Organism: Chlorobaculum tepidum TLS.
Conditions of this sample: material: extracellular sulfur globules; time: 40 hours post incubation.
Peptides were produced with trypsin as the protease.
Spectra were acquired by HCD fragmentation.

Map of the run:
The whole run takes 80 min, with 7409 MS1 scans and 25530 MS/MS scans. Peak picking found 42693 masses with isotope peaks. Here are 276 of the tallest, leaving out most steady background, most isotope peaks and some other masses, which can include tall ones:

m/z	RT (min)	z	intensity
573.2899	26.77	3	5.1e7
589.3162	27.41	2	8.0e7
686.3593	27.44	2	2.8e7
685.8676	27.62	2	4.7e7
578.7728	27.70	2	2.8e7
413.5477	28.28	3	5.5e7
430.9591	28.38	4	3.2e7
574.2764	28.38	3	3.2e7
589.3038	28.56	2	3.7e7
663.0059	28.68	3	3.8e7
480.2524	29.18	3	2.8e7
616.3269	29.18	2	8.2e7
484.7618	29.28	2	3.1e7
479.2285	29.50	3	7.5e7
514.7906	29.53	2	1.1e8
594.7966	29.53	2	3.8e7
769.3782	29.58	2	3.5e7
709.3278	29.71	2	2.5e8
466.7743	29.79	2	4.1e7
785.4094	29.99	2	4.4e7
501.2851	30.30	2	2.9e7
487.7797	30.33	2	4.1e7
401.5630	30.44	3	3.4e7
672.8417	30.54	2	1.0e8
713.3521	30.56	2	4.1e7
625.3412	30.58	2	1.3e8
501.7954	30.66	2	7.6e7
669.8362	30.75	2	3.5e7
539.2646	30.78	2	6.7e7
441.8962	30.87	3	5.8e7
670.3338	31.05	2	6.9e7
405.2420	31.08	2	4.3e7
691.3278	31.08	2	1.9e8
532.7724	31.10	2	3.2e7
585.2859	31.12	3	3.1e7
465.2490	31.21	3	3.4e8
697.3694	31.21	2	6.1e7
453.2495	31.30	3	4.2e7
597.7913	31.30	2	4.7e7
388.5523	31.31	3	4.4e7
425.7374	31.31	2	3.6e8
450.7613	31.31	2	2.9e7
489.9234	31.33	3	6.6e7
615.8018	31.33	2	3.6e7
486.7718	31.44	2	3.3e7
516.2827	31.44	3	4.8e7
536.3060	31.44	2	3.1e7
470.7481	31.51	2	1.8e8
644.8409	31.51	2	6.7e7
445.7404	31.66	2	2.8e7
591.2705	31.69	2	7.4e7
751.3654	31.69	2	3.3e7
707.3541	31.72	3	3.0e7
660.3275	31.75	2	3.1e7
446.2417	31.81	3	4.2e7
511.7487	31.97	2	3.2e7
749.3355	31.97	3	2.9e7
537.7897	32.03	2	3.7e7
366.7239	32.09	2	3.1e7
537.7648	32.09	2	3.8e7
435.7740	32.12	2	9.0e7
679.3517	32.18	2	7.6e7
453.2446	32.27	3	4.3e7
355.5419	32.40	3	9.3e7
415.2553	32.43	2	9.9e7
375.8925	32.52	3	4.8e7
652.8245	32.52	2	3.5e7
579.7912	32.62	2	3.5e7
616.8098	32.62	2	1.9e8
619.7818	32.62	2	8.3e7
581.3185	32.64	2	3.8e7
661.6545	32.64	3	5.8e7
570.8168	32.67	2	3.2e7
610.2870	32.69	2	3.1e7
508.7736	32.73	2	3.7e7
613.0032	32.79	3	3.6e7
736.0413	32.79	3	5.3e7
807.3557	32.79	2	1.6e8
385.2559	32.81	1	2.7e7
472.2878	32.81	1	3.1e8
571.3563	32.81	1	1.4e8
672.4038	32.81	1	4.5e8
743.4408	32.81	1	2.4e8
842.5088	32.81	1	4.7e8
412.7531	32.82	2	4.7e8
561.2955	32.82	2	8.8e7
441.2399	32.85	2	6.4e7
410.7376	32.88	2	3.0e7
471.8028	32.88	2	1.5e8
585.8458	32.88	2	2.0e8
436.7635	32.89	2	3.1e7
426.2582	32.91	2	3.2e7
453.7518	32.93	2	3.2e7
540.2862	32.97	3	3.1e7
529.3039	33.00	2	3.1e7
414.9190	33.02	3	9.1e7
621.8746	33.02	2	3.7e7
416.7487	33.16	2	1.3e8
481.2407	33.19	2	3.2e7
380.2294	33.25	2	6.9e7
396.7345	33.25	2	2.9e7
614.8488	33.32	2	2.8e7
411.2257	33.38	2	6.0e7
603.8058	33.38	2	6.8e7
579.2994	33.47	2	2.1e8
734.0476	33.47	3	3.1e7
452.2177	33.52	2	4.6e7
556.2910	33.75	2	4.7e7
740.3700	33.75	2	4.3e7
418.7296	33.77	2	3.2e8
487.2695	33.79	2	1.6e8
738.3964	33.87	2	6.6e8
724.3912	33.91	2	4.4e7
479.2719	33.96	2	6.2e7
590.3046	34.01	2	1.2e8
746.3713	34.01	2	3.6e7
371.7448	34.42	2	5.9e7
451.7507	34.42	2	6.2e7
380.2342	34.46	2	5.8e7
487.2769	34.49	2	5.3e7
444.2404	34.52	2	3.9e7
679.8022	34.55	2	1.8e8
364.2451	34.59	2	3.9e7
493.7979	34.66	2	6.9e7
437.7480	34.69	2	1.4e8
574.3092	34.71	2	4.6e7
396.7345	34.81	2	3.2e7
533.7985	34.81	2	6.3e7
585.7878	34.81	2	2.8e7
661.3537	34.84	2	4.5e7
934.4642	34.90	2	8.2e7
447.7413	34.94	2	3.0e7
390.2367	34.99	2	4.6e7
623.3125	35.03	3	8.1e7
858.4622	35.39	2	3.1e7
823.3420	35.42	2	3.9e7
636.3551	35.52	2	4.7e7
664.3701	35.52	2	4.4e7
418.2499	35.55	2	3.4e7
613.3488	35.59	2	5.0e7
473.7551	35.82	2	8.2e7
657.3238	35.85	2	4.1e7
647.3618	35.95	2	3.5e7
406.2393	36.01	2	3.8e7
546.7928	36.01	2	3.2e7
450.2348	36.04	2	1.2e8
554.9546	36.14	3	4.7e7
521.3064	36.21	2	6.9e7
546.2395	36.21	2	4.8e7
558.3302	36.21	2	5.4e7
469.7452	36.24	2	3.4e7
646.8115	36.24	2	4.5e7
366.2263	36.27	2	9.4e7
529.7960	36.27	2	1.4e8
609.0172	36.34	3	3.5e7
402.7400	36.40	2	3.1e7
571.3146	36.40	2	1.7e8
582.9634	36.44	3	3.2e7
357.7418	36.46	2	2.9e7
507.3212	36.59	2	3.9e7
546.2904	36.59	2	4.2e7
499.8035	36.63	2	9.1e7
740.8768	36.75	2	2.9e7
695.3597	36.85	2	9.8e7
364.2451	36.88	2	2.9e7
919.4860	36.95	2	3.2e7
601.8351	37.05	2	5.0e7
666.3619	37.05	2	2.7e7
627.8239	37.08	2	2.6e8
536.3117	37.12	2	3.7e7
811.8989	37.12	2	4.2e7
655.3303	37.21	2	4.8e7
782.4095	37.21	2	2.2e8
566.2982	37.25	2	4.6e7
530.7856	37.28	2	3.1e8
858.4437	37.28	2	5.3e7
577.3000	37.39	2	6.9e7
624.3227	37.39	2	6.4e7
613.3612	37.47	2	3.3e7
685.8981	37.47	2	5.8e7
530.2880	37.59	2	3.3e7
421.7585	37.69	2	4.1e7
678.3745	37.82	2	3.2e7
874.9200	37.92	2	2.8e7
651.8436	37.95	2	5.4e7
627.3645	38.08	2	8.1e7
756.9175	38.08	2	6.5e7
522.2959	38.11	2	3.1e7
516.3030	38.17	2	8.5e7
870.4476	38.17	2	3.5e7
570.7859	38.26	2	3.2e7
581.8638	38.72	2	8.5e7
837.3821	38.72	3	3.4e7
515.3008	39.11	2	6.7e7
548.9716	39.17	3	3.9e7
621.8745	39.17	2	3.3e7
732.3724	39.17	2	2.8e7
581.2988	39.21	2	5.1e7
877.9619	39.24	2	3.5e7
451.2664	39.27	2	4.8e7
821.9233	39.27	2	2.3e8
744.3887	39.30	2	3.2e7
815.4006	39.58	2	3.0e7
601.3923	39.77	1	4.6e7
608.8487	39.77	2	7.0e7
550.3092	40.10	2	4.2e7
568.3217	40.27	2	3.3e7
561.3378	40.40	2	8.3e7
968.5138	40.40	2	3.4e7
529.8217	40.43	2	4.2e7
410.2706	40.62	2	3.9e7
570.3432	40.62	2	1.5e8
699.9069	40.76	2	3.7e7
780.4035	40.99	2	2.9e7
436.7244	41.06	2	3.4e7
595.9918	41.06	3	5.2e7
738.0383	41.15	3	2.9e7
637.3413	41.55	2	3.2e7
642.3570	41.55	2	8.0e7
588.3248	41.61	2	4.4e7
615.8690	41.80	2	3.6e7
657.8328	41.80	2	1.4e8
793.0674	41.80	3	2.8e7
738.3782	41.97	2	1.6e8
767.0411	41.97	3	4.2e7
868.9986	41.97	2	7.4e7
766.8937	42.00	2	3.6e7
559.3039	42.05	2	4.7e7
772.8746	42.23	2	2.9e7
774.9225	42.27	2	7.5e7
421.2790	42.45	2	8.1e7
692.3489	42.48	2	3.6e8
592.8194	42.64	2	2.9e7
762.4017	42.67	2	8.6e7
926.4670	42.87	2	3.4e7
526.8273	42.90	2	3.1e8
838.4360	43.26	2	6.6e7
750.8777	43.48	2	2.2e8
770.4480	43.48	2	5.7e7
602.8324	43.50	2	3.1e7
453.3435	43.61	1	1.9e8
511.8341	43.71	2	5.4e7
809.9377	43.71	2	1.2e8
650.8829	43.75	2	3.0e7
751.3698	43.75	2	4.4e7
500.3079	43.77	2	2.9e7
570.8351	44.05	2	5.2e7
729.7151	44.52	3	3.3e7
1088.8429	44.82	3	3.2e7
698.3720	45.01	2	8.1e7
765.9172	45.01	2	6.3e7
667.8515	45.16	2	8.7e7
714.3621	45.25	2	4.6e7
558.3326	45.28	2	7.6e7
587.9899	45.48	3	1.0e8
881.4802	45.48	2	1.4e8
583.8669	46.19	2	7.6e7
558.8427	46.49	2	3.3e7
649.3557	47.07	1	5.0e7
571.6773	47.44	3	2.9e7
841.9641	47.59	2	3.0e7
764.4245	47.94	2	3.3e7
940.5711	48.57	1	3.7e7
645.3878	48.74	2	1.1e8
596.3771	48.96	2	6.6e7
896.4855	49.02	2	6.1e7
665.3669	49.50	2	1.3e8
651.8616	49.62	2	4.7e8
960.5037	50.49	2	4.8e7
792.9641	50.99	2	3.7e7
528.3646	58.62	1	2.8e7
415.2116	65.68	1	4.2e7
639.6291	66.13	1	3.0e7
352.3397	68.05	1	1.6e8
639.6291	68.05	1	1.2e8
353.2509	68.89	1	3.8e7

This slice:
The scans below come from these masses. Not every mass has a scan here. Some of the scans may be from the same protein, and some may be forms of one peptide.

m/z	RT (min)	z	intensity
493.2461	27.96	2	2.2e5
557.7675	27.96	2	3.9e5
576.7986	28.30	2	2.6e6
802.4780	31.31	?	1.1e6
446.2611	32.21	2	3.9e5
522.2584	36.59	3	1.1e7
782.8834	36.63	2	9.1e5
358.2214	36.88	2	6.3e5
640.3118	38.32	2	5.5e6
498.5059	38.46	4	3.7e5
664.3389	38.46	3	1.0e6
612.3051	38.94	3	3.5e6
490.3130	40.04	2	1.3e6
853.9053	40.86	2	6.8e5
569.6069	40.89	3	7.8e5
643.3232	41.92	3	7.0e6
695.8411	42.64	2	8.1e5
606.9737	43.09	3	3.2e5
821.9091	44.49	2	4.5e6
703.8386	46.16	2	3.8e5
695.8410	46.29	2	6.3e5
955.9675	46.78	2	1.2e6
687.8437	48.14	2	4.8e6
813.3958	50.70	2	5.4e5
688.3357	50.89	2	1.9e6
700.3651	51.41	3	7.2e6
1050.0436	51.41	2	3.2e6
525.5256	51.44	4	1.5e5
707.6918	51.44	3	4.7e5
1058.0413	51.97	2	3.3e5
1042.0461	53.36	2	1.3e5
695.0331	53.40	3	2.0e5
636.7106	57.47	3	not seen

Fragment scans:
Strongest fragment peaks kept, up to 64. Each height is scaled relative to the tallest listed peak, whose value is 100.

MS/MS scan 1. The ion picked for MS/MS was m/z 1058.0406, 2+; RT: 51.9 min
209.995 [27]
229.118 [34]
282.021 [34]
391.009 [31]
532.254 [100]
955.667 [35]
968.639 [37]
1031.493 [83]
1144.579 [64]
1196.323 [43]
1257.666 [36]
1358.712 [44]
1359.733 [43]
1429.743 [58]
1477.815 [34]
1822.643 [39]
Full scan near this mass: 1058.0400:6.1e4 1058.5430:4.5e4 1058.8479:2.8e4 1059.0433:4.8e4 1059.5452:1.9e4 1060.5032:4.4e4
Proposed sequence: AGTDLDLATLIGSIQNPPM(+31.99)R [0.35] / other [0.65]
From: Helicase HerA central domain-containing protein (CT1094, Q8KDF6), if the peptide is right
Fragment annotation: 229.12 internal DL, 532.25 y4, 1031.49 y9, 1144.58 y10, 1257.67 y11, 1358.71 y12, 1429.74 y13

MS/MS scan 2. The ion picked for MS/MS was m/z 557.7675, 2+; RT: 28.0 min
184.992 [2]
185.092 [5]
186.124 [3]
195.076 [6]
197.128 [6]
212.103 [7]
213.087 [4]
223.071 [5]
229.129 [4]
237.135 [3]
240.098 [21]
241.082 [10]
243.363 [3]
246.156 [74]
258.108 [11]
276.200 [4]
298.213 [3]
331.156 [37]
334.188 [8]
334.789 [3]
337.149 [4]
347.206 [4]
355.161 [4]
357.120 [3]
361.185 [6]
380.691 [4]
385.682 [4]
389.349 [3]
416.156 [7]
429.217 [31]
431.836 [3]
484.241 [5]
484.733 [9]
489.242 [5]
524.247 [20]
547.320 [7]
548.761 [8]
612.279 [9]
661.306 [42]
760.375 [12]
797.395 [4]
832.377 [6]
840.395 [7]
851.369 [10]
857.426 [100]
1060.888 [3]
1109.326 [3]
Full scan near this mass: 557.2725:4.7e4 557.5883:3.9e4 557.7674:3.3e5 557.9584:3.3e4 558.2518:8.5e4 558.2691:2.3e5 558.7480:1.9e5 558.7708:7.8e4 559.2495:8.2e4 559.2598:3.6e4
Proposed sequence: EQPVHYDAR [0.99]
From: Helicase HerA central domain-containing protein (CT1094, Q8KDF6)
Fragment annotation: 197.13 internal PV, 229.13 y2-17, 237.14 internal VH, 240.10 b2-18, 241.08 b2-17, 246.16 y2, 258.11 b2, 331.16 y5^2+, 334.19 internal PVH, 337.15 b3-18, 355.16 b3, 361.19 y3, 380.69 y6^2+, 416.16 internal HYD, 429.22 y7^2+, 484.24 y8-18^2+, 484.73 y8-17^2+, 524.25 y4, 548.76 p-18^2+, 612.28 internal PVHYD, 661.31 y5, 760.38 y6, 840.40 y7-17, 851.37 b7-18, 857.43 y7

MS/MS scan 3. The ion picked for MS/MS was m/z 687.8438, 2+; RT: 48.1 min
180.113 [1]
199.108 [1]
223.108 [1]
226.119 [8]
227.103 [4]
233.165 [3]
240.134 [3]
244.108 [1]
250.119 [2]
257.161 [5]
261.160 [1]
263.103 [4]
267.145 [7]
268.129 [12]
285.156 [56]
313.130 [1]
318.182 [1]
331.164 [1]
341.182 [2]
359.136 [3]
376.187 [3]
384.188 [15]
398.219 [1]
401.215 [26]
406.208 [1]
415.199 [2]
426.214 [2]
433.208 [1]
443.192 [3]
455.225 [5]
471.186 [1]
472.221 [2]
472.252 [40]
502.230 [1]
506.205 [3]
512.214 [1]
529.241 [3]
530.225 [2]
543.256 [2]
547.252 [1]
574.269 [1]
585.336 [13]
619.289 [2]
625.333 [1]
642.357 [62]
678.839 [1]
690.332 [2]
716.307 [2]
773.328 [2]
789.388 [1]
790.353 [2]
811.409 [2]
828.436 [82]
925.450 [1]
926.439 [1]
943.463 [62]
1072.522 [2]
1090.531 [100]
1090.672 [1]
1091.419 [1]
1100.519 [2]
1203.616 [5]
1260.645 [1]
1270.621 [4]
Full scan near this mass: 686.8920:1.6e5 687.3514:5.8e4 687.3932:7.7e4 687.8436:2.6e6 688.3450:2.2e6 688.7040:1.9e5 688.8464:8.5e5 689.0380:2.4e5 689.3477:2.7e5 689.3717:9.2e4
Proposed sequence: NGLFDWGIAPER [0.99]
From: Helicase HerA central domain-containing protein (CT1094, Q8KDF6)
Fragment annotation: 199.11 internal PE-28, 227.10 internal PE, 233.17 internal LF-28, 244.11 internal WG, 257.16 a3, 261.16 internal LF, 263.10 internal FD, 267.15 b3-18, 268.13 b3-17, 285.16 b3, 318.18 internal GLF, 359.14 internal DWG, 376.19 internal LFD, 384.19 y3-17, 401.22 y3, 406.21 y7-17^2+, 415.20 b4-17, 433.21 internal GLFD, 455.23 y4-17, 472.22 internal DWGI, 472.25 y4, 506.21 internal FDWG, 529.24 b5-18, 530.23 b5-17, 547.25 b5, 585.34 y5, 625.33 y6-17, 642.36 y6, 678.84 p-18^2+, 716.31 b6-17, 773.33 b7-17, 790.35 b7, 811.41 y7-17, 828.44 y7, 925.45 y8-18, 926.44 y8-17, 943.46 y8, 1072.52 y9-18, 1090.53 y9, 1203.62 y10, 1260.65 y11

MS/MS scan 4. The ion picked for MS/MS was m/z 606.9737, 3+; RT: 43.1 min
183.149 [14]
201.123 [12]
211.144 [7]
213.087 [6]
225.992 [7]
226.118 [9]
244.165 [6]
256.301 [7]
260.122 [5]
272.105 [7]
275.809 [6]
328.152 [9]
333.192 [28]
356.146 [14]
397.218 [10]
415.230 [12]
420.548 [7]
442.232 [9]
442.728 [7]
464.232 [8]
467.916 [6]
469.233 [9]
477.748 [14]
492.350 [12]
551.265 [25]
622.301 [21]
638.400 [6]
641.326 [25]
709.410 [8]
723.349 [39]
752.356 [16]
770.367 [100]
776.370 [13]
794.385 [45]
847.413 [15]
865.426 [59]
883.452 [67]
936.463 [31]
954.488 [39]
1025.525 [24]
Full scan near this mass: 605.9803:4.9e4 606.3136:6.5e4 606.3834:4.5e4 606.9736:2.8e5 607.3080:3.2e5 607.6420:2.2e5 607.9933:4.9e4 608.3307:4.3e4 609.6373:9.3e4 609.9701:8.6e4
Proposed sequence: KGQTPEELAAATASMWK [0.99]
From: Helicase HerA central domain-containing protein (CT1094, Q8KDF6)
Fragment annotation: 260.12 internal TAS, 328.15 internal TPE, 333.19 y2, 356.15 internal PEE, 397.22 b4-18, 415.23 b4, 442.23 b8^2+, 464.23 y3, 469.23 b9-17^2+, 477.75 b9^2+, 551.27 y4, 622.30 y5, 641.33 b6, 723.35 y6, 752.36 b7-18, 770.37 b7, 776.37 y7-18, 794.39 y7, 847.41 y8-18, 865.43 y8, 883.45 b8, 936.46 y9, 954.49 b9, 1025.53 b10

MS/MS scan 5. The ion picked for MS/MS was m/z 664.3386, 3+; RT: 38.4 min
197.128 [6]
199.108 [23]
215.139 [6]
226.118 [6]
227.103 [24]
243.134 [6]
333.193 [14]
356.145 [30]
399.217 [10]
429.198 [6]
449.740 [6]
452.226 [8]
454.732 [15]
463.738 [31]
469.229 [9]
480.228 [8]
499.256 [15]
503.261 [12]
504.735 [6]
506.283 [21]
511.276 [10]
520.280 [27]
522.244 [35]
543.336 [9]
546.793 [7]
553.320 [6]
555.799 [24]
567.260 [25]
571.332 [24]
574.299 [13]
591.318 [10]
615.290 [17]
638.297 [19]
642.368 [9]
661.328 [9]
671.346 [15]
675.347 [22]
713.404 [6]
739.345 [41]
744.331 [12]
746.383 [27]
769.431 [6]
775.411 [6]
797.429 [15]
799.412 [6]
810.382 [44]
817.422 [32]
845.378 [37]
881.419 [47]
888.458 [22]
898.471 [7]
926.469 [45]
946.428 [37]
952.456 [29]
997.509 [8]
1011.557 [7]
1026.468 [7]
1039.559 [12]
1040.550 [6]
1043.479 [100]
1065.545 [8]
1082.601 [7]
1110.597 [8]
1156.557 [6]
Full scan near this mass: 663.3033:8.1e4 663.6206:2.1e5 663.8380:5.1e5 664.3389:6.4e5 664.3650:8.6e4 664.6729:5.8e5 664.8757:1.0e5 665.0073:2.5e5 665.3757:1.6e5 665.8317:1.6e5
Proposed sequence: RKGQTPEELAAATASM(+15.99)WK [0.99]
From: Helicase HerA central domain-containing protein (CT1094, Q8KDF6)
Fragment annotation: 199.11 internal TP, 215.14 internal EL-28, 227.10 internal PE, 243.13 internal EL, 333.19 y2, 356.15 internal PEE, 399.22 b7^2+, 454.73 b8-18^2+, 463.74 b8^2+, 469.23 internal PEEL, 480.23 y3, 503.26 y4-64, 511.28 b9-18^2+, 520.28 b9^2+, 543.34 a5, 546.79 b10-18^2+, 553.32 b5-18, 555.80 b10^2+, 567.26 y4, 571.33 b5, 574.30 y5-64, 591.32 b11^2+, 638.30 y5, 675.35 y6-64, 739.35 y6, 746.38 y7-64, 769.43 a7, 797.43 b7, 810.38 y7, 817.42 y8-64, 881.42 y8, 888.46 y9-64, 898.47 a8, 926.47 b8, 952.46 y9, 1011.56 a9, 1039.56 b9, 1065.55 y10, 1082.60 a10, 1110.60 b10

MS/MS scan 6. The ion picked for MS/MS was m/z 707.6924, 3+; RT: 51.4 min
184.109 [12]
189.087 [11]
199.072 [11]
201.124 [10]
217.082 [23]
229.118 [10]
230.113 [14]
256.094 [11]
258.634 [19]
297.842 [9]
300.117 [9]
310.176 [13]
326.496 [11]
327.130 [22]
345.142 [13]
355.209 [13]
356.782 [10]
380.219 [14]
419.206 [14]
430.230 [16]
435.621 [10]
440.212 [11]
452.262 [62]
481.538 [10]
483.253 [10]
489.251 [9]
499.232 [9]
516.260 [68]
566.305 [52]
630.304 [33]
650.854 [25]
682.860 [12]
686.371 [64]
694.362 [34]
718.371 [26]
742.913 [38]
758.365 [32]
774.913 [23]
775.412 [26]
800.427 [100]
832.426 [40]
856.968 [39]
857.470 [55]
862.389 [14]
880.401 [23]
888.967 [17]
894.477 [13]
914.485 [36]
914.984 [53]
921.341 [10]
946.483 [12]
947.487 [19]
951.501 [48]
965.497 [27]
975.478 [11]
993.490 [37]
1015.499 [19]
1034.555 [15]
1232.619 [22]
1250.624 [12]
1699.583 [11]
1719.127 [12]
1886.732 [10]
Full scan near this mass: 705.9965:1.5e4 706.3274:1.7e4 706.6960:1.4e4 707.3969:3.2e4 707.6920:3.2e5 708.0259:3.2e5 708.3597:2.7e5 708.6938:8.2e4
Proposed sequence: none found

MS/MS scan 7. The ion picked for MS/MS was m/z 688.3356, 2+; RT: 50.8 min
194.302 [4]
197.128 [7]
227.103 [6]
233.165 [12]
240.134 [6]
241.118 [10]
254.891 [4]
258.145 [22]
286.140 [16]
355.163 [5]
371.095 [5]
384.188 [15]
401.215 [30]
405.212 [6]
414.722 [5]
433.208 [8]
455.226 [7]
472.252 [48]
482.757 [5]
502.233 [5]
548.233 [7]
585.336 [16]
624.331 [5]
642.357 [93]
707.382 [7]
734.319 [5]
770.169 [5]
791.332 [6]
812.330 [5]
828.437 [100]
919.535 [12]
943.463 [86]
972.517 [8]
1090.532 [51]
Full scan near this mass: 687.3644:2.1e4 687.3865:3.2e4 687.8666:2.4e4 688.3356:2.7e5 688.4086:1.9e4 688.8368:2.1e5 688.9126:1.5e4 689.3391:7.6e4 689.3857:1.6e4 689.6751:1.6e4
Relative to scan 3, this peptide measures about 0.98 Da heavier. Shared peaks include that scan's y3, y4, y5, y6, y7, y8 and y9. Shifted by that mass: that scan's b3 to 286.14, b5 to 548.23, b7 to 791.33.
Proposed sequence: N(+0.98)GLFDWGIAPER [0.98]
From: Helicase HerA central domain-containing protein (CT1094, Q8KDF6)
Fragment annotation: 227.10 internal PE, 258.15 a3, 286.14 b3, 384.19 y3-17, 401.22 y3, 405.21 a4, 414.72 y7^2+, 433.21 b4, 455.23 y4-17, 472.25 y4, 548.23 b5, 585.34 y5, 642.36 y6, 734.32 b6, 791.33 b7, 828.44 y7, 943.46 y8, 1090.53 y9

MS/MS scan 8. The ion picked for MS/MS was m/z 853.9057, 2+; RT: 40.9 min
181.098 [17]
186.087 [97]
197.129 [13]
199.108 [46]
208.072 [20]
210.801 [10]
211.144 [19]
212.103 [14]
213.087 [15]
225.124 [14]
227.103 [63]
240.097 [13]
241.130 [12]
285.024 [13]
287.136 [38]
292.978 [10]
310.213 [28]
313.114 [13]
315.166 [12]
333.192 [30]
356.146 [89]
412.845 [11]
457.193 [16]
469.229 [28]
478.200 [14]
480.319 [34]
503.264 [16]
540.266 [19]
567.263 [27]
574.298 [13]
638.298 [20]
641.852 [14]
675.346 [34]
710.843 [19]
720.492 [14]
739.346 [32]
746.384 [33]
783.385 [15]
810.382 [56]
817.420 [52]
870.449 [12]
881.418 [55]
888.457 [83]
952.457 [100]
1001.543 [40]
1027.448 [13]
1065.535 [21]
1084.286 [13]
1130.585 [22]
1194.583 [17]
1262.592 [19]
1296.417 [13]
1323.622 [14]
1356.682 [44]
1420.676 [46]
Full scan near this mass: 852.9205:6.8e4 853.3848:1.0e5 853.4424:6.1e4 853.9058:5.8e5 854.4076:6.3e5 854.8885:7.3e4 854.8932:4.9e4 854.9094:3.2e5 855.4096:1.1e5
Relative to scan 5, this peptide measures about 284.20 Da lighter. Shared peaks include that scan's y2, y4, y5, y6, y7, y8, y9 and y10. Moved by the same mass: that scan's b5 to 287.14 (b3 here).
Proposed sequence: GQTPEELAAATASM(+15.99)WK [0.99]
From: Helicase HerA central domain-containing protein (CT1094, Q8KDF6)
Fragment annotation: 186.09 b2, 287.14 b3, 315.17 internal AAAT, 333.19 y2, 356.15 internal PEE, 457.19 internal TPEE, 469.23 internal PEEL, 503.26 y4-64, 540.27 internal PEELA, 567.26 y4, 574.30 y5-64, 638.30 y5, 675.35 y6-64, 710.84 y13^2+, 739.35 y6, 746.38 y7-64, 810.38 y7, 817.42 y8-64, 881.42 y8, 888.46 y9-64, 952.46 y9, 1001.54 y10-64, 1065.54 y10, 1130.59 y11-64, 1194.58 y11, 1323.62 y12, 1356.68 y13-64, 1420.68 y13

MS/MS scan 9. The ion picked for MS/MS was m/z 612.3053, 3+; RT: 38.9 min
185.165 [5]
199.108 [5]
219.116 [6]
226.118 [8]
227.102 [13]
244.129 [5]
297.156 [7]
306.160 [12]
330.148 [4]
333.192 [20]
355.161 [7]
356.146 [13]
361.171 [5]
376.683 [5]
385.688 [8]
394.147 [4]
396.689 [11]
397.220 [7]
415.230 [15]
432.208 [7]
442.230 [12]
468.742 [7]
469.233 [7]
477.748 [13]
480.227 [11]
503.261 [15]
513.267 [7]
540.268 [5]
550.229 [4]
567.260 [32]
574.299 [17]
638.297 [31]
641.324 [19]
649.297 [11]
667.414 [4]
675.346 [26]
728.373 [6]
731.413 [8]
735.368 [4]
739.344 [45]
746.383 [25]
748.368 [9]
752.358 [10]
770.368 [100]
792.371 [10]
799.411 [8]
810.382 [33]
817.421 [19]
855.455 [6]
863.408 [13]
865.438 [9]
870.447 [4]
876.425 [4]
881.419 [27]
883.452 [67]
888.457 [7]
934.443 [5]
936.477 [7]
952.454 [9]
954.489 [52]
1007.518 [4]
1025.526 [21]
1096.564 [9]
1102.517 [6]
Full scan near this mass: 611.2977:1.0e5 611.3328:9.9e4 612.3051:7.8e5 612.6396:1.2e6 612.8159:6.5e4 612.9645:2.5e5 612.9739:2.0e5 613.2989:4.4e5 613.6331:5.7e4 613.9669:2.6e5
Compared with scan 4, this peptide measures about 15.99 Da heavier. Recurring here: that scan's b6, b7, b8, b8^2+, b9, b9^2+, b10 and y2. Shifted by that mass: scan 4's y3 to 480.23, y4 to 567.26, y5 to 638.30, y6 to 739.34, y7 to 810.38.
Proposed sequence: KGQTPEELAAATASM(+15.99)WK [0.99]
From: Helicase HerA central domain-containing protein (CT1094, Q8KDF6)
Fragment annotation: 199.11 internal TP, 226.12 internal AAT-18, 227.10 internal PE, 244.13 internal AAT, 297.16 b3-17, 333.19 y2, 356.15 internal PEE, 361.17 y6-18^2+, 376.68 b7-18^2+, 385.69 b7^2+, 396.69 y7-18^2+, 397.22 b4-18, 415.23 b4, 432.21 y8-18^2+, 442.23 b8^2+, 468.74 b9-18^2+, 469.23 b9-17^2+, 477.75 b9^2+, 480.23 y3, 503.26 y4-64, 513.27 b10^2+, 540.27 b11-17^2+, 550.23 y4-17, 567.26 y4, 574.30 y5-64, 638.30 y5, 641.32 b6, 675.35 y6-64, 739.34 y6, 746.38 y7-64, 752.36 b7-18, 770.37 b7, 792.37 y7-18, 810.38 y7, 817.42 y8-64, 855.46 a8, 863.41 y8-18, 865.44 b8-18, 881.42 y8, 883.45 b8, 888.46 y9-64, 934.44 y9-18, 936.48 b9-18, 952.45 y9, 954.49 b9, 1007.52 b10-18, 1025.53 b10, 1096.56 b11

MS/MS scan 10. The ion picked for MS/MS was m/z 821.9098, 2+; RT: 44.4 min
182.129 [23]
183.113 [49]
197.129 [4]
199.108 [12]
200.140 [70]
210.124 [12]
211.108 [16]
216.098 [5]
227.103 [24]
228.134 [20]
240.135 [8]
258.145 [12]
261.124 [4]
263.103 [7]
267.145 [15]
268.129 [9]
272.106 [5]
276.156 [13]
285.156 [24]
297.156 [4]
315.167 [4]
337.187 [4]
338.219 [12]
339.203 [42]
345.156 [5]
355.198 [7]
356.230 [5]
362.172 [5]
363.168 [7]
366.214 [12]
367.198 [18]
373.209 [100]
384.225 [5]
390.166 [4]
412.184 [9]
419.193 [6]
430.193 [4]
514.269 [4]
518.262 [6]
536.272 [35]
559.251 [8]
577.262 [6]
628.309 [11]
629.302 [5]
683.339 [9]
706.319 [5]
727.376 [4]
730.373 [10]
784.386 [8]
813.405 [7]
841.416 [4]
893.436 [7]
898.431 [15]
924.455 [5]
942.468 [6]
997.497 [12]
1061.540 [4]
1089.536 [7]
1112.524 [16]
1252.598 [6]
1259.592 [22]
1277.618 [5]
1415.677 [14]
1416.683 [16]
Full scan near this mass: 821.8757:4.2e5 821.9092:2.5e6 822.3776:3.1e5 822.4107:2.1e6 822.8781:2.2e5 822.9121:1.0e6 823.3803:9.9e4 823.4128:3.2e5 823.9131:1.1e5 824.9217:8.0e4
Proposed sequence: QVGVFDVNTFYPEK [0.99]
From: Helicase HerA central domain-containing protein (CT1094, Q8KDF6)
Fragment annotation: 199.11 internal PE-28, 200.14 a2, 210.12 b2-18, 211.11 b2-17, 216.10 internal NT, 227.10 internal PE, 228.13 b2, 258.15 y2-18, 261.12 internal YP, 263.10 internal FD, 267.15 b3-18, 268.13 b3-17, 276.16 y2, 285.16 b3, 297.16 internal VNT-18, 315.17 internal VNT, 345.16 internal NTF-18, 355.20 y3-18, 356.23 a4, 362.17 internal VFD, 363.17 internal NTF, 366.21 b4-18, 367.20 b4-17, 373.21 y3, 384.23 b4, 390.17 internal YPE, 412.18 internal TFY, 419.19 internal GVFD, 430.19 internal DVNT, 514.27 b5-17, 518.26 y4-18, 536.27 y4, 628.31 b6-18, 683.34 y5, 727.38 b7-18, 784.39 y6, 813.41 p-17^2+, 841.42 b8-18, 898.43 y7, 942.47 b9-18, 997.50 y8, 1089.54 b10-18, 1112.52 y9, 1252.60 b11-18, 1259.59 y10, 1415.68 y12, 1416.68 y12 13C

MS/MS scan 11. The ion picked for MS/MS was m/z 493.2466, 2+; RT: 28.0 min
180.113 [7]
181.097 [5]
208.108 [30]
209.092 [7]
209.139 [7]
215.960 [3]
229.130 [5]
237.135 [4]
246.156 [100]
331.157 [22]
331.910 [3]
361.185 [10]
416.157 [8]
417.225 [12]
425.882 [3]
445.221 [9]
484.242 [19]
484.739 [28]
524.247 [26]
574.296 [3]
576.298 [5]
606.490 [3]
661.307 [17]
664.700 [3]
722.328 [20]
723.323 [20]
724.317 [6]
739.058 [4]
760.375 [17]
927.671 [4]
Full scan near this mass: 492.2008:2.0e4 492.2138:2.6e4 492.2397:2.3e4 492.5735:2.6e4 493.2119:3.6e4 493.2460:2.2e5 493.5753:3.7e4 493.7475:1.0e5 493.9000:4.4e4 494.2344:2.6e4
Relative to scan 2, the neutral mass is about 129.04 Da lighter. The two peak together, so the shorter may have broken off the longer in the ion source. The peaks in common include scan 2's y2, y3, y4, y5, y5^2+ and y6.
Proposed sequence: QPVHYDAR [0.99]
From: Helicase HerA central domain-containing protein (CT1094, Q8KDF6)
Fragment annotation: 208.11 b2-18, 209.09 b2-17, 209.14 internal VH-28, 229.13 y2-17, 237.14 internal VH, 246.16 y2, 331.16 y5^2+, 361.19 y3, 416.16 internal HYD, 445.22 b4-17, 484.24 p-18^2+, 484.74 p-17^2+, 524.25 y4, 661.31 y5, 722.33 b6-18, 760.38 y6

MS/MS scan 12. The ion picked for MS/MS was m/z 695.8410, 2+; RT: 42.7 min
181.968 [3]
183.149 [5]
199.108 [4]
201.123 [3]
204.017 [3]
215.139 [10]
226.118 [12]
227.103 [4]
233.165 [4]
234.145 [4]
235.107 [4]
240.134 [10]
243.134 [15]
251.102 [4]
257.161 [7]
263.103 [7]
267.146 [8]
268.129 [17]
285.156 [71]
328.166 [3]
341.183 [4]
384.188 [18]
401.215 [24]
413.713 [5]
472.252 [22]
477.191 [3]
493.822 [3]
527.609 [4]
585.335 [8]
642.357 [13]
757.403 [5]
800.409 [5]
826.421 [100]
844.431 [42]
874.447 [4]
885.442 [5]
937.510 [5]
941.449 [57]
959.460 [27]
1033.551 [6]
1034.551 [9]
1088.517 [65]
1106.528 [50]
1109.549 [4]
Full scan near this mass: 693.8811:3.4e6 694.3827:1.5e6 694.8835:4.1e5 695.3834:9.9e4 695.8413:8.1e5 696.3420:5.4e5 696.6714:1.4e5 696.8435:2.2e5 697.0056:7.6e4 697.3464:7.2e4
Relative to scan 3, the neutral mass is about 15.99 Da heavier. The peaks in common include that scan's b3, y3, y4, y5 and y6. Moved by the same mass: scan 3's y7 to 844.43, y8 to 959.46, y9 to 1106.53.
Proposed sequence: NGLFDW(+15.99)GIAPER [0.90]
From: Helicase HerA central domain-containing protein (CT1094, Q8KDF6)
Fragment annotation: 199.11 internal PE-28, 227.10 internal PE, 235.11 internal FD-28, 257.16 a3, 263.10 internal FD, 267.15 b3-18, 268.13 b3-17, 285.16 b3, 384.19 y3-17, 401.22 y3, 413.71 y7-18^2+, 472.25 y4, 585.34 y5, 642.36 y6, 826.42 y7-18, 844.43 y7, 941.45 y8-18, 959.46 y8, 1088.52 y9-18, 1106.53 y9

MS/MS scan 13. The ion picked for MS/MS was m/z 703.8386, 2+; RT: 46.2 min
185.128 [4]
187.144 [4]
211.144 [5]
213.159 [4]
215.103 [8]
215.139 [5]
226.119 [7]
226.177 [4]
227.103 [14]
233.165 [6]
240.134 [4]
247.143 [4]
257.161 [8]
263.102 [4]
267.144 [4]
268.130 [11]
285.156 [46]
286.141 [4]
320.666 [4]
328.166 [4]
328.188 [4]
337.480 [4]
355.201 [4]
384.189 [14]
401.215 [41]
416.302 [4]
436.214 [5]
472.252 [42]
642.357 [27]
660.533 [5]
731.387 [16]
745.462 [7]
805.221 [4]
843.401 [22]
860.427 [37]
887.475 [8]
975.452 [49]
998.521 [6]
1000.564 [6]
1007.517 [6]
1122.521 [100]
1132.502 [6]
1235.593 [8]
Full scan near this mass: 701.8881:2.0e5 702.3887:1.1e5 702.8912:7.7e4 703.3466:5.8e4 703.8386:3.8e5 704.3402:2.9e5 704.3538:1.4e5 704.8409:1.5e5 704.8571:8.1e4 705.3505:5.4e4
Compared with scan 3, the neutral mass is about 31.99 Da heavier. The peaks in common include scan 3's b3, y3, y4 and y6. Shifted by that mass: scan 3's y7 to 860.43, y8 to 975.45, y9 to 1122.52.
Proposed sequence: NGLFDW(+31.99)GIAPER [0.90]
From: Helicase HerA central domain-containing protein (CT1094, Q8KDF6)
Fragment annotation: 185.13 internal IA, 227.10 internal PE, 257.16 a3, 263.10 internal FD, 267.14 b3-18, 268.13 b3-17, 285.16 b3, 384.19 y3-17, 401.22 y3, 472.25 y4, 642.36 y6, 843.40 y7-17, 860.43 y7, 975.45 y8, 1122.52 y9

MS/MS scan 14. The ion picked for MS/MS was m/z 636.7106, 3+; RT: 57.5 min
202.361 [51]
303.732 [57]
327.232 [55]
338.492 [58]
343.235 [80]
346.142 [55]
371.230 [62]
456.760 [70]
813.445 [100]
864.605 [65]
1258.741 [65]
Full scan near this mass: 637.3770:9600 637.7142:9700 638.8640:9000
Proposed sequence: IAGTVSALLGLVGINADPVK [0.60] / other [0.40]
From: Helicase HerA central domain-containing protein (CT1094, Q8KDF6), if the peptide is right
Fragment annotation: 343.24 y3, 371.23 internal VSAL, 456.76 y9^2+, 813.45 y8

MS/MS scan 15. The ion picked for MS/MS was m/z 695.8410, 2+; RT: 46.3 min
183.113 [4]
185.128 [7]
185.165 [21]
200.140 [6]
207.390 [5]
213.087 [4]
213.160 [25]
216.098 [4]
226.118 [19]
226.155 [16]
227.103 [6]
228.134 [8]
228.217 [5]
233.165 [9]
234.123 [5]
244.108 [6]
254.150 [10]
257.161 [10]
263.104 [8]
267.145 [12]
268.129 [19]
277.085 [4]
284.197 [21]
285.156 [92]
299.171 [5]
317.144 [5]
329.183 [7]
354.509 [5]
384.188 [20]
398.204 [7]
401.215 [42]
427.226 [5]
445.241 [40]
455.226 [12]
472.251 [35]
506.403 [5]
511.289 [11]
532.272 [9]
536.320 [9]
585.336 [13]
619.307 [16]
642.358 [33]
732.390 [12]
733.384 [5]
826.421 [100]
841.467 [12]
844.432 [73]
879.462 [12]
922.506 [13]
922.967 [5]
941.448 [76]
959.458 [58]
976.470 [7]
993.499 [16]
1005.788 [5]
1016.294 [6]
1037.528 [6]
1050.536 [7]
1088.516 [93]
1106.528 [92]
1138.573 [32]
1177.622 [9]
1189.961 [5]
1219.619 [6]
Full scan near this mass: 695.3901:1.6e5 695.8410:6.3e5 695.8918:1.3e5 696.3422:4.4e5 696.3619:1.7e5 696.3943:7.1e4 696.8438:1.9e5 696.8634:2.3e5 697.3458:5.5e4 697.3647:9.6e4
Same precursor as scan 12, but 4 min later. Shared peaks include scan 12's b3, y3, y4, y5, y6, y7, y8 and y9.
Proposed sequence: NGLFDW(+15.99)GIAPER [0.90]
From: Helicase HerA central domain-containing protein (CT1094, Q8KDF6)
Fragment annotation: 185.13 internal IA, 227.10 internal PE, 257.16 a3, 263.10 internal FD, 267.15 b3-18, 268.13 b3-17, 285.16 b3, 384.19 y3-17, 401.22 y3, 455.23 y4-17, 472.25 y4, 585.34 y5, 642.36 y6, 826.42 y7-18, 844.43 y7, 941.45 y8-18, 959.46 y8, 1088.52 y9-18, 1106.53 y9, 1219.62 y10

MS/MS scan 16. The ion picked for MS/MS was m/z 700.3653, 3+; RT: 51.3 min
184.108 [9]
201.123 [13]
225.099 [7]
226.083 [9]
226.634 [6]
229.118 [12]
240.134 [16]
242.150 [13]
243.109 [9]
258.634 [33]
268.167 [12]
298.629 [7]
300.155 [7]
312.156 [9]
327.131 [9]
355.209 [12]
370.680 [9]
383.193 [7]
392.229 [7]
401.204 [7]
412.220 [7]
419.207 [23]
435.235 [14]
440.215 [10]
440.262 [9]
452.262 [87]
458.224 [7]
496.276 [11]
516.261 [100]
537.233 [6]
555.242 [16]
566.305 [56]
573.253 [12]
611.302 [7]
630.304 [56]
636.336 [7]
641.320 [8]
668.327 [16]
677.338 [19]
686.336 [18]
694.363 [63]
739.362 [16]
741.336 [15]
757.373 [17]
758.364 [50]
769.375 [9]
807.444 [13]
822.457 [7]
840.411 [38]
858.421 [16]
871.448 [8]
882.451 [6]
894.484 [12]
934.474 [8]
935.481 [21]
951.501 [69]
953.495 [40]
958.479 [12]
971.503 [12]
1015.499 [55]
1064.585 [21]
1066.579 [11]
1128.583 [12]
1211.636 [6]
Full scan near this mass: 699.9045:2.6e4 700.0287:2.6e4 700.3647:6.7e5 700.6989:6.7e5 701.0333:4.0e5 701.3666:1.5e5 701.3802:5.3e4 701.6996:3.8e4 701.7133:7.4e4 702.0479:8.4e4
Proposed sequence: AGTDLDLATLIGSIQNPPM(+15.99)R [0.99]
From: Helicase HerA central domain-containing protein (CT1094, Q8KDF6)
Fragment annotation: 201.12 internal SI, 226.63 y4-64^2+, 229.12 internal DL, 242.15 internal IQ, 243.11 internal QN, 258.63 y4^2+, 300.16 internal DLA, 327.13 b4-18, 355.21 y3-64, 401.20 internal DLAT, 419.21 y3, 440.22 b5-18, 452.26 y4-64, 458.22 b5, 516.26 y4, 555.24 b6-18, 566.31 y5-64, 573.25 b6, 630.30 y5, 668.33 b7-18, 686.34 b7, 694.36 p-18^3+, 739.36 b8-18, 741.34 y6-17, 757.37 b8, 758.36 y6, 807.44 y7-64, 840.41 b9-18, 858.42 b9, 871.45 y7, 894.48 y8-64, 951.50 y9-64, 953.50 b10-18, 958.48 y8, 971.50 b10, 1015.50 y9, 1064.59 y10-64, 1066.58 b11-18, 1128.58 y10

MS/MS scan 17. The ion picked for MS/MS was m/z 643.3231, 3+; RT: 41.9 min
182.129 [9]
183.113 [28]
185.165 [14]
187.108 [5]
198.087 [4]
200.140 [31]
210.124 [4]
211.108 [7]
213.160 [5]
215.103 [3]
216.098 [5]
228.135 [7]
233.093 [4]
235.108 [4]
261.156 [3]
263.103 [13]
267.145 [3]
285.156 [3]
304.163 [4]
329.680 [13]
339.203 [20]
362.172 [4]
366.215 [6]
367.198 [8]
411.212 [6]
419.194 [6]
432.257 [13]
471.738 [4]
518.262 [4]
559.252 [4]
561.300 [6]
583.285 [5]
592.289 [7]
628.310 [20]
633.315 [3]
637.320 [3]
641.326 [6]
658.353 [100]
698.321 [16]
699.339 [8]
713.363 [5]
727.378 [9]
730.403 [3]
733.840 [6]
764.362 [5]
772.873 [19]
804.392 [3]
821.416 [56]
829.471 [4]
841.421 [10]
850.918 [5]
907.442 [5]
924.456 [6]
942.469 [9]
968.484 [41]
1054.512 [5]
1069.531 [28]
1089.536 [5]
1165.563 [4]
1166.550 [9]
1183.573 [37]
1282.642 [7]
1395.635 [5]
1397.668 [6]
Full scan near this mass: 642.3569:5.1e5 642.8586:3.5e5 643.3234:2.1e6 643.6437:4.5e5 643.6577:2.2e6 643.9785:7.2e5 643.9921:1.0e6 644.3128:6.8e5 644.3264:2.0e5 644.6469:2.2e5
Compared with scan 10, this peptide measures about 285.14 Da heavier. The peaks in common include that scan's b2 and b3. Shifted by that mass: scan 10's y2 to 561.30 (y4 here), y3 to 658.35 (y5 here), y4 to 821.42 (y6 here), y5 to 968.48 (y7 here), y6 to 1069.53 (y8 here).
Proposed sequence: QVGVFDVNTFYPEKER [0.99]
From: Helicase HerA central domain-containing protein (CT1094, Q8KDF6)
Fragment annotation: 187.11 internal DV-28, 198.09 internal NT-18, 200.14 a2, 210.12 b2-18, 211.11 b2-17, 215.10 internal DV, 216.10 internal NT, 228.14 b2, 235.11 internal FD-28, 263.10 internal FD, 267.15 b3-18, 285.16 b3, 304.16 y2, 329.68 y5^2+, 362.17 internal VFD, 366.22 b4-18, 367.20 b4-17, 411.21 y6^2+, 419.19 internal GVFD, 432.26 y3, 518.26 internal YPEK, 561.30 y4, 583.29 y9-18^2+, 592.29 y9^2+, 628.31 b6-18, 633.32 y10-17^2+, 637.32 p-18^3+, 641.33 y5-17, 658.35 y5, 699.34 y11^2+, 727.38 b7-18, 764.36 y12-17^2+, 772.87 y12^2+, 804.39 y6-17, 821.42 y6, 841.42 b8-18, 850.92 y14^2+, 942.47 b9-18, 968.48 y7, 1069.53 y8, 1089.54 b10-18, 1165.56 y9-18, 1166.55 y9-17, 1183.57 y9, 1282.64 y10, 1397.67 y11

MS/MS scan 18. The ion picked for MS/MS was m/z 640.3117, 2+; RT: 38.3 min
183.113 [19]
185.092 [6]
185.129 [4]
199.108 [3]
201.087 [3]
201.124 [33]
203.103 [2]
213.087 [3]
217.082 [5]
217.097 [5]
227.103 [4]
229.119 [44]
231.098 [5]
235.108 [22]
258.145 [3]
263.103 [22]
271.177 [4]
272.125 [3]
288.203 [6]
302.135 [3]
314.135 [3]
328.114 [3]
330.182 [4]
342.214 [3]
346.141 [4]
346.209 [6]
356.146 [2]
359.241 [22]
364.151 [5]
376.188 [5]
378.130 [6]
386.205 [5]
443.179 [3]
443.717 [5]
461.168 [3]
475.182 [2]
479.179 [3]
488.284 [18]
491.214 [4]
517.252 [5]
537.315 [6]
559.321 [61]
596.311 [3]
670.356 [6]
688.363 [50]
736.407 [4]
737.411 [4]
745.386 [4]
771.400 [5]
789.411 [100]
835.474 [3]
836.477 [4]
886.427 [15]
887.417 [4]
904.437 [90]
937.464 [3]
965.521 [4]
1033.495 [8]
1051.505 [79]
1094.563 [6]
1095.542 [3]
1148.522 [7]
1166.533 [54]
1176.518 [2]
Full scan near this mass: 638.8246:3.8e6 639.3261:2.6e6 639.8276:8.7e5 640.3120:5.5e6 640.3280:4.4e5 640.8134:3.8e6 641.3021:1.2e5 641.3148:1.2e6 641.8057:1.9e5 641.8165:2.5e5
Proposed sequence: LDFDTEAEAIR [0.99]
From: Helicase HerA central domain-containing protein (CT1094, Q8KDF6)
Fragment annotation: 185.13 internal AI, 201.09 internal EA, 201.12 a2, 203.10 internal TE-28, 213.09 internal TE-18, 217.08 internal DT, 229.12 b2, 231.10 internal TE, 235.11 internal DF-28, 263.10 internal DF, 271.18 y2-17, 272.13 internal AEA, 288.20 y2, 302.14 internal TEA, 342.21 y3-17, 346.14 internal FDT-18, 359.24 y3, 364.15 internal FDT, 376.19 b3, 378.13 internal DFD, 386.21 y7-18^2+, 443.72 y8-18^2+, 479.18 internal DFDT, 488.28 y4, 491.21 b4, 517.25 y9-18^2+, 559.32 y5, 670.36 y6-18, 688.36 y6, 771.40 y7-18, 789.41 y7, 886.43 y8-18, 887.42 y8-17, 904.44 y8, 1033.50 y9-18, 1051.51 y9, 1148.52 y10-18, 1166.53 y10

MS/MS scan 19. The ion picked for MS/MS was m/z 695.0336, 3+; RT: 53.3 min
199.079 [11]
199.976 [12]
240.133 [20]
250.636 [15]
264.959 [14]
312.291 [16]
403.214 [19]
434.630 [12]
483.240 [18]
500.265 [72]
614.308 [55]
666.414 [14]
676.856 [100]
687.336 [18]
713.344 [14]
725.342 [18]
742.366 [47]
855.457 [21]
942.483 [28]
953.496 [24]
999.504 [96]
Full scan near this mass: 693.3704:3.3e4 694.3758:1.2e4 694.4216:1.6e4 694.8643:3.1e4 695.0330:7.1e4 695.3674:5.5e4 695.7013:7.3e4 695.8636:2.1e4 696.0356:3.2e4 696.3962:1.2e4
Relative to scan 16, the neutral mass is about 16.00 Da lighter. Shifted by that mass, divided by the ion's charge: that scan's y3 to 403.21, y4 to 500.27, y4^2+ to 250.64, y5 to 614.31, y6 to 742.37.
Proposed sequence: AGTDLDLATLIGSIQNPPMR [0.90]
From: Helicase HerA central domain-containing protein (CT1094, Q8KDF6)
Fragment annotation: 250.64 y4^2+, 403.21 y3, 483.24 y4-17, 500.27 y4, 614.31 y5, 725.34 y6-17, 742.37 y6, 855.46 y7, 942.48 y8, 953.50 b10-18, 999.50 y9

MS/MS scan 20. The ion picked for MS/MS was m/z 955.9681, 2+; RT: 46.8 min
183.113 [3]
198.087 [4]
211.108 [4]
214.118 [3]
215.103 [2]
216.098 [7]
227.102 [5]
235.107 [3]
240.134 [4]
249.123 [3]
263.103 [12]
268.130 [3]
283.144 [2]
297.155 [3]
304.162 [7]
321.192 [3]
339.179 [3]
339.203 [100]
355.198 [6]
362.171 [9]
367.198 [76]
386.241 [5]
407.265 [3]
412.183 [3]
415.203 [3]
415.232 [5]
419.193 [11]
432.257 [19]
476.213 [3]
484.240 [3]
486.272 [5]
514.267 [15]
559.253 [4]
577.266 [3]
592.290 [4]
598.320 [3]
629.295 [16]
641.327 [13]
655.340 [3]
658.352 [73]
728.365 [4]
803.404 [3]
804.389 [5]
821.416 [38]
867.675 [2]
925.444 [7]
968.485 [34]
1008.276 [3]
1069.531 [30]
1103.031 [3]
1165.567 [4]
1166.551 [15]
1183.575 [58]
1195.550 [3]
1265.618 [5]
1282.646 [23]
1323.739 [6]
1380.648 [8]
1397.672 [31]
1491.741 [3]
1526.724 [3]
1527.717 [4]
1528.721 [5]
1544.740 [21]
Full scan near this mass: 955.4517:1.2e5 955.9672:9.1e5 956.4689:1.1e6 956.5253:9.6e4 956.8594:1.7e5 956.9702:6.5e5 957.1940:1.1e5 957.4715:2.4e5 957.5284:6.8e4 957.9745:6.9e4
Relative to scan 17, the neutral mass is about 17.03 Da lighter. Recurring here: scan 17's y5, y6, y7, y8, y9, y9^2+, y10 and y11. Shifted by that mass: that scan's b2 to 211.11, b3 to 268.13.
Proposed sequence: (-17.03)-QVGVFDVNTFYPEKER [0.99]
From: Helicase HerA central domain-containing protein (CT1094, Q8KDF6)
Fragment annotation: 183.11 a2, 198.09 internal NT-18, 211.11 b2, 214.12 internal VN, 215.10 internal DV, 216.10 internal NT, 227.10 internal PE, 235.11 internal FD-28, 240.13 a3, 249.12 internal TF, 263.10 internal FD, 268.13 b3, 304.16 y2, 339.20 a4, 355.20 internal PEK, 362.17 internal VFD, 367.20 b4, 415.23 y3-17, 419.19 internal GVFD, 432.26 y3, 476.21 internal FDVN, 484.24 internal PEKE, 486.27 a5, 514.27 b5, 592.29 y9^2+, 629.30 b6, 641.33 y5-17, 658.35 y5, 728.37 b7, 803.40 y6-18, 804.39 b14^2+, 821.42 y6, 925.44 b9-18, 968.49 y7, 1069.53 y8, 1165.57 y9-18, 1166.55 y9-17, 1183.58 y9, 1265.62 y10-17, 1282.65 y10, 1380.65 y11-17, 1397.67 y11, 1526.72 y12-18, 1527.72 y12-17, 1528.72 y12-17 13C, 1544.74 y12

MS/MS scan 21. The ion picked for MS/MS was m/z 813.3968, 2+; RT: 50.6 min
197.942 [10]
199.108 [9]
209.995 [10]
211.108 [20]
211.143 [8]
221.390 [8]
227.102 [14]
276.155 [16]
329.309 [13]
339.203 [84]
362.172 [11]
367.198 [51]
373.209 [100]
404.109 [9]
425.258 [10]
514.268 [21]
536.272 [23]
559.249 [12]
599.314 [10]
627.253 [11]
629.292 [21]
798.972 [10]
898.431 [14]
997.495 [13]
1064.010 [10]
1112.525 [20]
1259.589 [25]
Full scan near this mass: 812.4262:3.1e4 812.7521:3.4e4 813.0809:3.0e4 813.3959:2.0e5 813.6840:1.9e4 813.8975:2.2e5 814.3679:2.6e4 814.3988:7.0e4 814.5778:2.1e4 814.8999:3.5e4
Against scan 10, the neutral mass is about 17.03 Da lighter. Shared peaks include that scan's y2, y3, y4, y7, y8, y9 and y10. Moved by the same mass: scan 10's b2 to 211.11, b4 to 367.20.
Proposed sequence: (-17.03)-QVGVFDVNTFYPEK [0.99]
From: Helicase HerA central domain-containing protein (CT1094, Q8KDF6)
Fragment annotation: 199.11 internal PE-28, 211.11 b2, 227.10 internal PE, 276.16 y2, 339.20 a4, 362.17 internal VFD, 367.20 b4, 373.21 y3, 514.27 b5, 536.27 y4, 629.29 b6, 898.43 y7, 997.50 y8, 1112.53 y9, 1259.59 y10

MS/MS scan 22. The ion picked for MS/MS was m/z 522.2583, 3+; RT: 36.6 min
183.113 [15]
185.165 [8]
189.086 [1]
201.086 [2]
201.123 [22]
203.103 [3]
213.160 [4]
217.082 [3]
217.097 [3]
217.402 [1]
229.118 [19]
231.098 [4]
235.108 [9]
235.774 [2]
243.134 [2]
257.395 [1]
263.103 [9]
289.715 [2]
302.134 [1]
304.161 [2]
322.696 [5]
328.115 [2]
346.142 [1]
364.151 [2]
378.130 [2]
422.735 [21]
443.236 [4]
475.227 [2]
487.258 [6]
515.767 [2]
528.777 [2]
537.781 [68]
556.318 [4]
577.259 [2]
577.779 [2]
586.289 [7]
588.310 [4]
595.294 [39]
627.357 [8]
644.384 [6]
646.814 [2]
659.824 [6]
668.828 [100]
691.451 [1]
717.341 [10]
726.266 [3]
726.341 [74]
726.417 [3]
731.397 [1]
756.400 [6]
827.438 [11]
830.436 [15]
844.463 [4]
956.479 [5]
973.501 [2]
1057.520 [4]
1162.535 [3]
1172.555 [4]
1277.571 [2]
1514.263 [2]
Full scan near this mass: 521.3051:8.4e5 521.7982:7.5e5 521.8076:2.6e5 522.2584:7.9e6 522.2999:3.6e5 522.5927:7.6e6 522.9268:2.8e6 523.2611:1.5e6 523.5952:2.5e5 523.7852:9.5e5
Compared with scan 18, this peptide measures about 285.14 Da heavier. Recurring here: scan 18's b2. Shifted by that mass: that scan's y3 to 644.38 (y5 here), y5 to 844.46 (y7 here), y6 to 973.50 (y8 here).
Proposed sequence: LDFDTEAEAIRER [0.99]
From: Helicase HerA central domain-containing protein (CT1094, Q8KDF6)
Fragment annotation: 189.09 internal DT-28, 201.09 internal EA, 201.12 a2, 203.10 internal TE-28, 217.08 internal DT, 229.12 b2, 231.10 internal TE, 235.11 internal DF-28, 263.10 internal DF, 302.13 internal TEA, 304.16 y2, 322.70 y5^2+, 346.14 internal FDT-18, 364.15 internal FDT, 378.13 internal DFD, 422.74 y7^2+, 443.24 y3-17, 487.26 y8^2+, 528.78 y9-18^2+, 537.78 y9^2+, 556.32 y4-17, 586.29 y10-18^2+, 595.29 y10^2+, 627.36 y5-17, 644.38 y5, 659.82 y11-18^2+, 668.83 y11^2+, 717.34 y12-18^2+, 726.34 y12^2+, 756.40 y6-17, 827.44 y7-17, 844.46 y7, 956.48 y8-17, 973.50 y8, 1057.52 y9-17, 1172.56 y10-17

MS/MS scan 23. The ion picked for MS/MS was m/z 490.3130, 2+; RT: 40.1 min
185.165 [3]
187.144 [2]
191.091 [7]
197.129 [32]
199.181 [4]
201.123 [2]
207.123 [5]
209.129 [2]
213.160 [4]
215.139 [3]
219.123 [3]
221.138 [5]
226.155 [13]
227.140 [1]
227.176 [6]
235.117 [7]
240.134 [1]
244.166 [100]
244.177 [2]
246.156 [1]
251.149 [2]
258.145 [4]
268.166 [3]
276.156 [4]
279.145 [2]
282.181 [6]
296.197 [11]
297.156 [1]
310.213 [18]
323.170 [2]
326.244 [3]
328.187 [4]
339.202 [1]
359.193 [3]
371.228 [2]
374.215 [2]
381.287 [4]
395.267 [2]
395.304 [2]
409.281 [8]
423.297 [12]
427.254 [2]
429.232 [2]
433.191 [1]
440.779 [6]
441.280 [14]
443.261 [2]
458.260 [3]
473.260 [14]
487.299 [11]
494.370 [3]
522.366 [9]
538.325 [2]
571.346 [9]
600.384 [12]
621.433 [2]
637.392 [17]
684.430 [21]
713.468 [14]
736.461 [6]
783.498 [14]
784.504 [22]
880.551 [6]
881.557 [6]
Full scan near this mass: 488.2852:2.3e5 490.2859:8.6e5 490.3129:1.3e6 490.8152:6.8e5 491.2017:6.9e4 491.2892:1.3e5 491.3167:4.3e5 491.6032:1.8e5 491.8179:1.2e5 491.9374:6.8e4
Proposed sequence: VPVILVDPK [0.99]
From: Helicase HerA central domain-containing protein (CT1094, Q8KDF6)
Fragment annotation: 185.17 internal VI-28, 197.13 b2, 199.18 internal IL-28, 213.16 internal VI, 226.16 y2-18, 227.14 y2-17, 227.18 internal IL, 244.17 y2, 296.20 b3, 310.21 internal PVI, 326.24 internal VIL, 328.19 internal LVD, 359.19 y3, 381.29 a4, 409.28 b4, 423.30 internal PVIL, 440.78 y8^2+, 458.26 y4, 494.37 a5, 522.37 b5, 571.35 y5, 621.43 b6, 637.39 internal PVILVD, 684.43 y6, 736.46 b7, 783.50 y7, 880.55 y8, 881.56 y8 13C

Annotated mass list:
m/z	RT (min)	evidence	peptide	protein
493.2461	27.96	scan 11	QPVHYDAR	Helicase HerA central domain-containing protein (Q8KDF6)
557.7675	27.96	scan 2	EQPVHYDAR	Helicase HerA central domain-containing protein (Q8KDF6)
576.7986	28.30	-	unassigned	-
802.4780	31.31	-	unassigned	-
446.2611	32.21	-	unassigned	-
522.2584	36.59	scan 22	LDFDTEAEAIRER	Helicase HerA central domain-containing protein (Q8KDF6)
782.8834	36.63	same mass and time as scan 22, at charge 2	LDFDTEAEAIRER	Helicase HerA central domain-containing protein (Q8KDF6)
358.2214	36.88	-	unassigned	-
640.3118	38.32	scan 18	LDFDTEAEAIR	Helicase HerA central domain-containing protein (Q8KDF6)
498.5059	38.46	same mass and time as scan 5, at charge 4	RKGQTPEELAAATASM(+15.99)WK	Helicase HerA central domain-containing protein (Q8KDF6)
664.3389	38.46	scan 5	RKGQTPEELAAATASM(+15.99)WK	Helicase HerA central domain-containing protein (Q8KDF6)
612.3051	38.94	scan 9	KGQTPEELAAATASM(+15.99)WK	Helicase HerA central domain-containing protein (Q8KDF6)
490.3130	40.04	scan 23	VPVILVDPK	Helicase HerA central domain-containing protein (Q8KDF6)
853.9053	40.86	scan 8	GQTPEELAAATASM(+15.99)WK	Helicase HerA central domain-containing protein (Q8KDF6)
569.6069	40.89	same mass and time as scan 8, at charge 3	GQTPEELAAATASM(+15.99)WK	Helicase HerA central domain-containing protein (Q8KDF6)
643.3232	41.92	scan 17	QVGVFDVNTFYPEKER	Helicase HerA central domain-containing protein (Q8KDF6)
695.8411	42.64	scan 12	NGLFDW(+15.99)GIAPER	Helicase HerA central domain-containing protein (Q8KDF6)
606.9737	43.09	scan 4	KGQTPEELAAATASMWK	Helicase HerA central domain-containing protein (Q8KDF6)
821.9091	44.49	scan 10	QVGVFDVNTFYPEK	Helicase HerA central domain-containing protein (Q8KDF6)
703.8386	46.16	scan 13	NGLFDW(+31.99)GIAPER	Helicase HerA central domain-containing protein (Q8KDF6)
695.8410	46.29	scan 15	NGLFDW(+15.99)GIAPER	Helicase HerA central domain-containing protein (Q8KDF6)
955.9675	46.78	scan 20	(-17.03)-QVGVFDVNTFYPEKER	Helicase HerA central domain-containing protein (Q8KDF6)
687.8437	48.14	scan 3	NGLFDWGIAPER	Helicase HerA central domain-containing protein (Q8KDF6)
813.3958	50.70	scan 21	(-17.03)-QVGVFDVNTFYPEK	Helicase HerA central domain-containing protein (Q8KDF6)
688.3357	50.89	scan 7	N(+0.98)GLFDWGIAPER	Helicase HerA central domain-containing protein (Q8KDF6)
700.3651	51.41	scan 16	AGTDLDLATLIGSIQNPPM(+15.99)R	Helicase HerA central domain-containing protein (Q8KDF6)
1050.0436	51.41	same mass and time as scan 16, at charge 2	AGTDLDLATLIGSIQNPPM(+15.99)R	Helicase HerA central domain-containing protein (Q8KDF6)
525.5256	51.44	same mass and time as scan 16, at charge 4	AGTDLDLATLIGSIQNPPM(+15.99)R	Helicase HerA central domain-containing protein (Q8KDF6)
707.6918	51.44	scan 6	unassigned	-
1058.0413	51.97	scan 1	AGTDLDLATLIGSIQNPPM(+31.99)R (only a guess)	Helicase HerA central domain-containing protein (Q8KDF6), if the peptide is right
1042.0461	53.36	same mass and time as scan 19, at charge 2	AGTDLDLATLIGSIQNPPMR	Helicase HerA central domain-containing protein (Q8KDF6)
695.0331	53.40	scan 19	AGTDLDLATLIGSIQNPPMR	Helicase HerA central domain-containing protein (Q8KDF6)
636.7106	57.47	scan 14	IAGTVSALLGLVGINADPVK (uncertain)	Helicase HerA central domain-containing protein (Q8KDF6), if the peptide is right

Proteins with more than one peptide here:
- Scans 2, 3, 4, 5, 7, 8, 9, 10, 11, 12, 13, 15, 16, 17, 18, 19, 20, 21, 22 and 23: 12 peptides of Helicase HerA central domain-containing protein (CT1094, Q8KDF6). These scans cover residues 26-34, 66-74, 103-132, 166-178 and 215-250 of its 847 residues. Scans 1 and 14 may belong here too.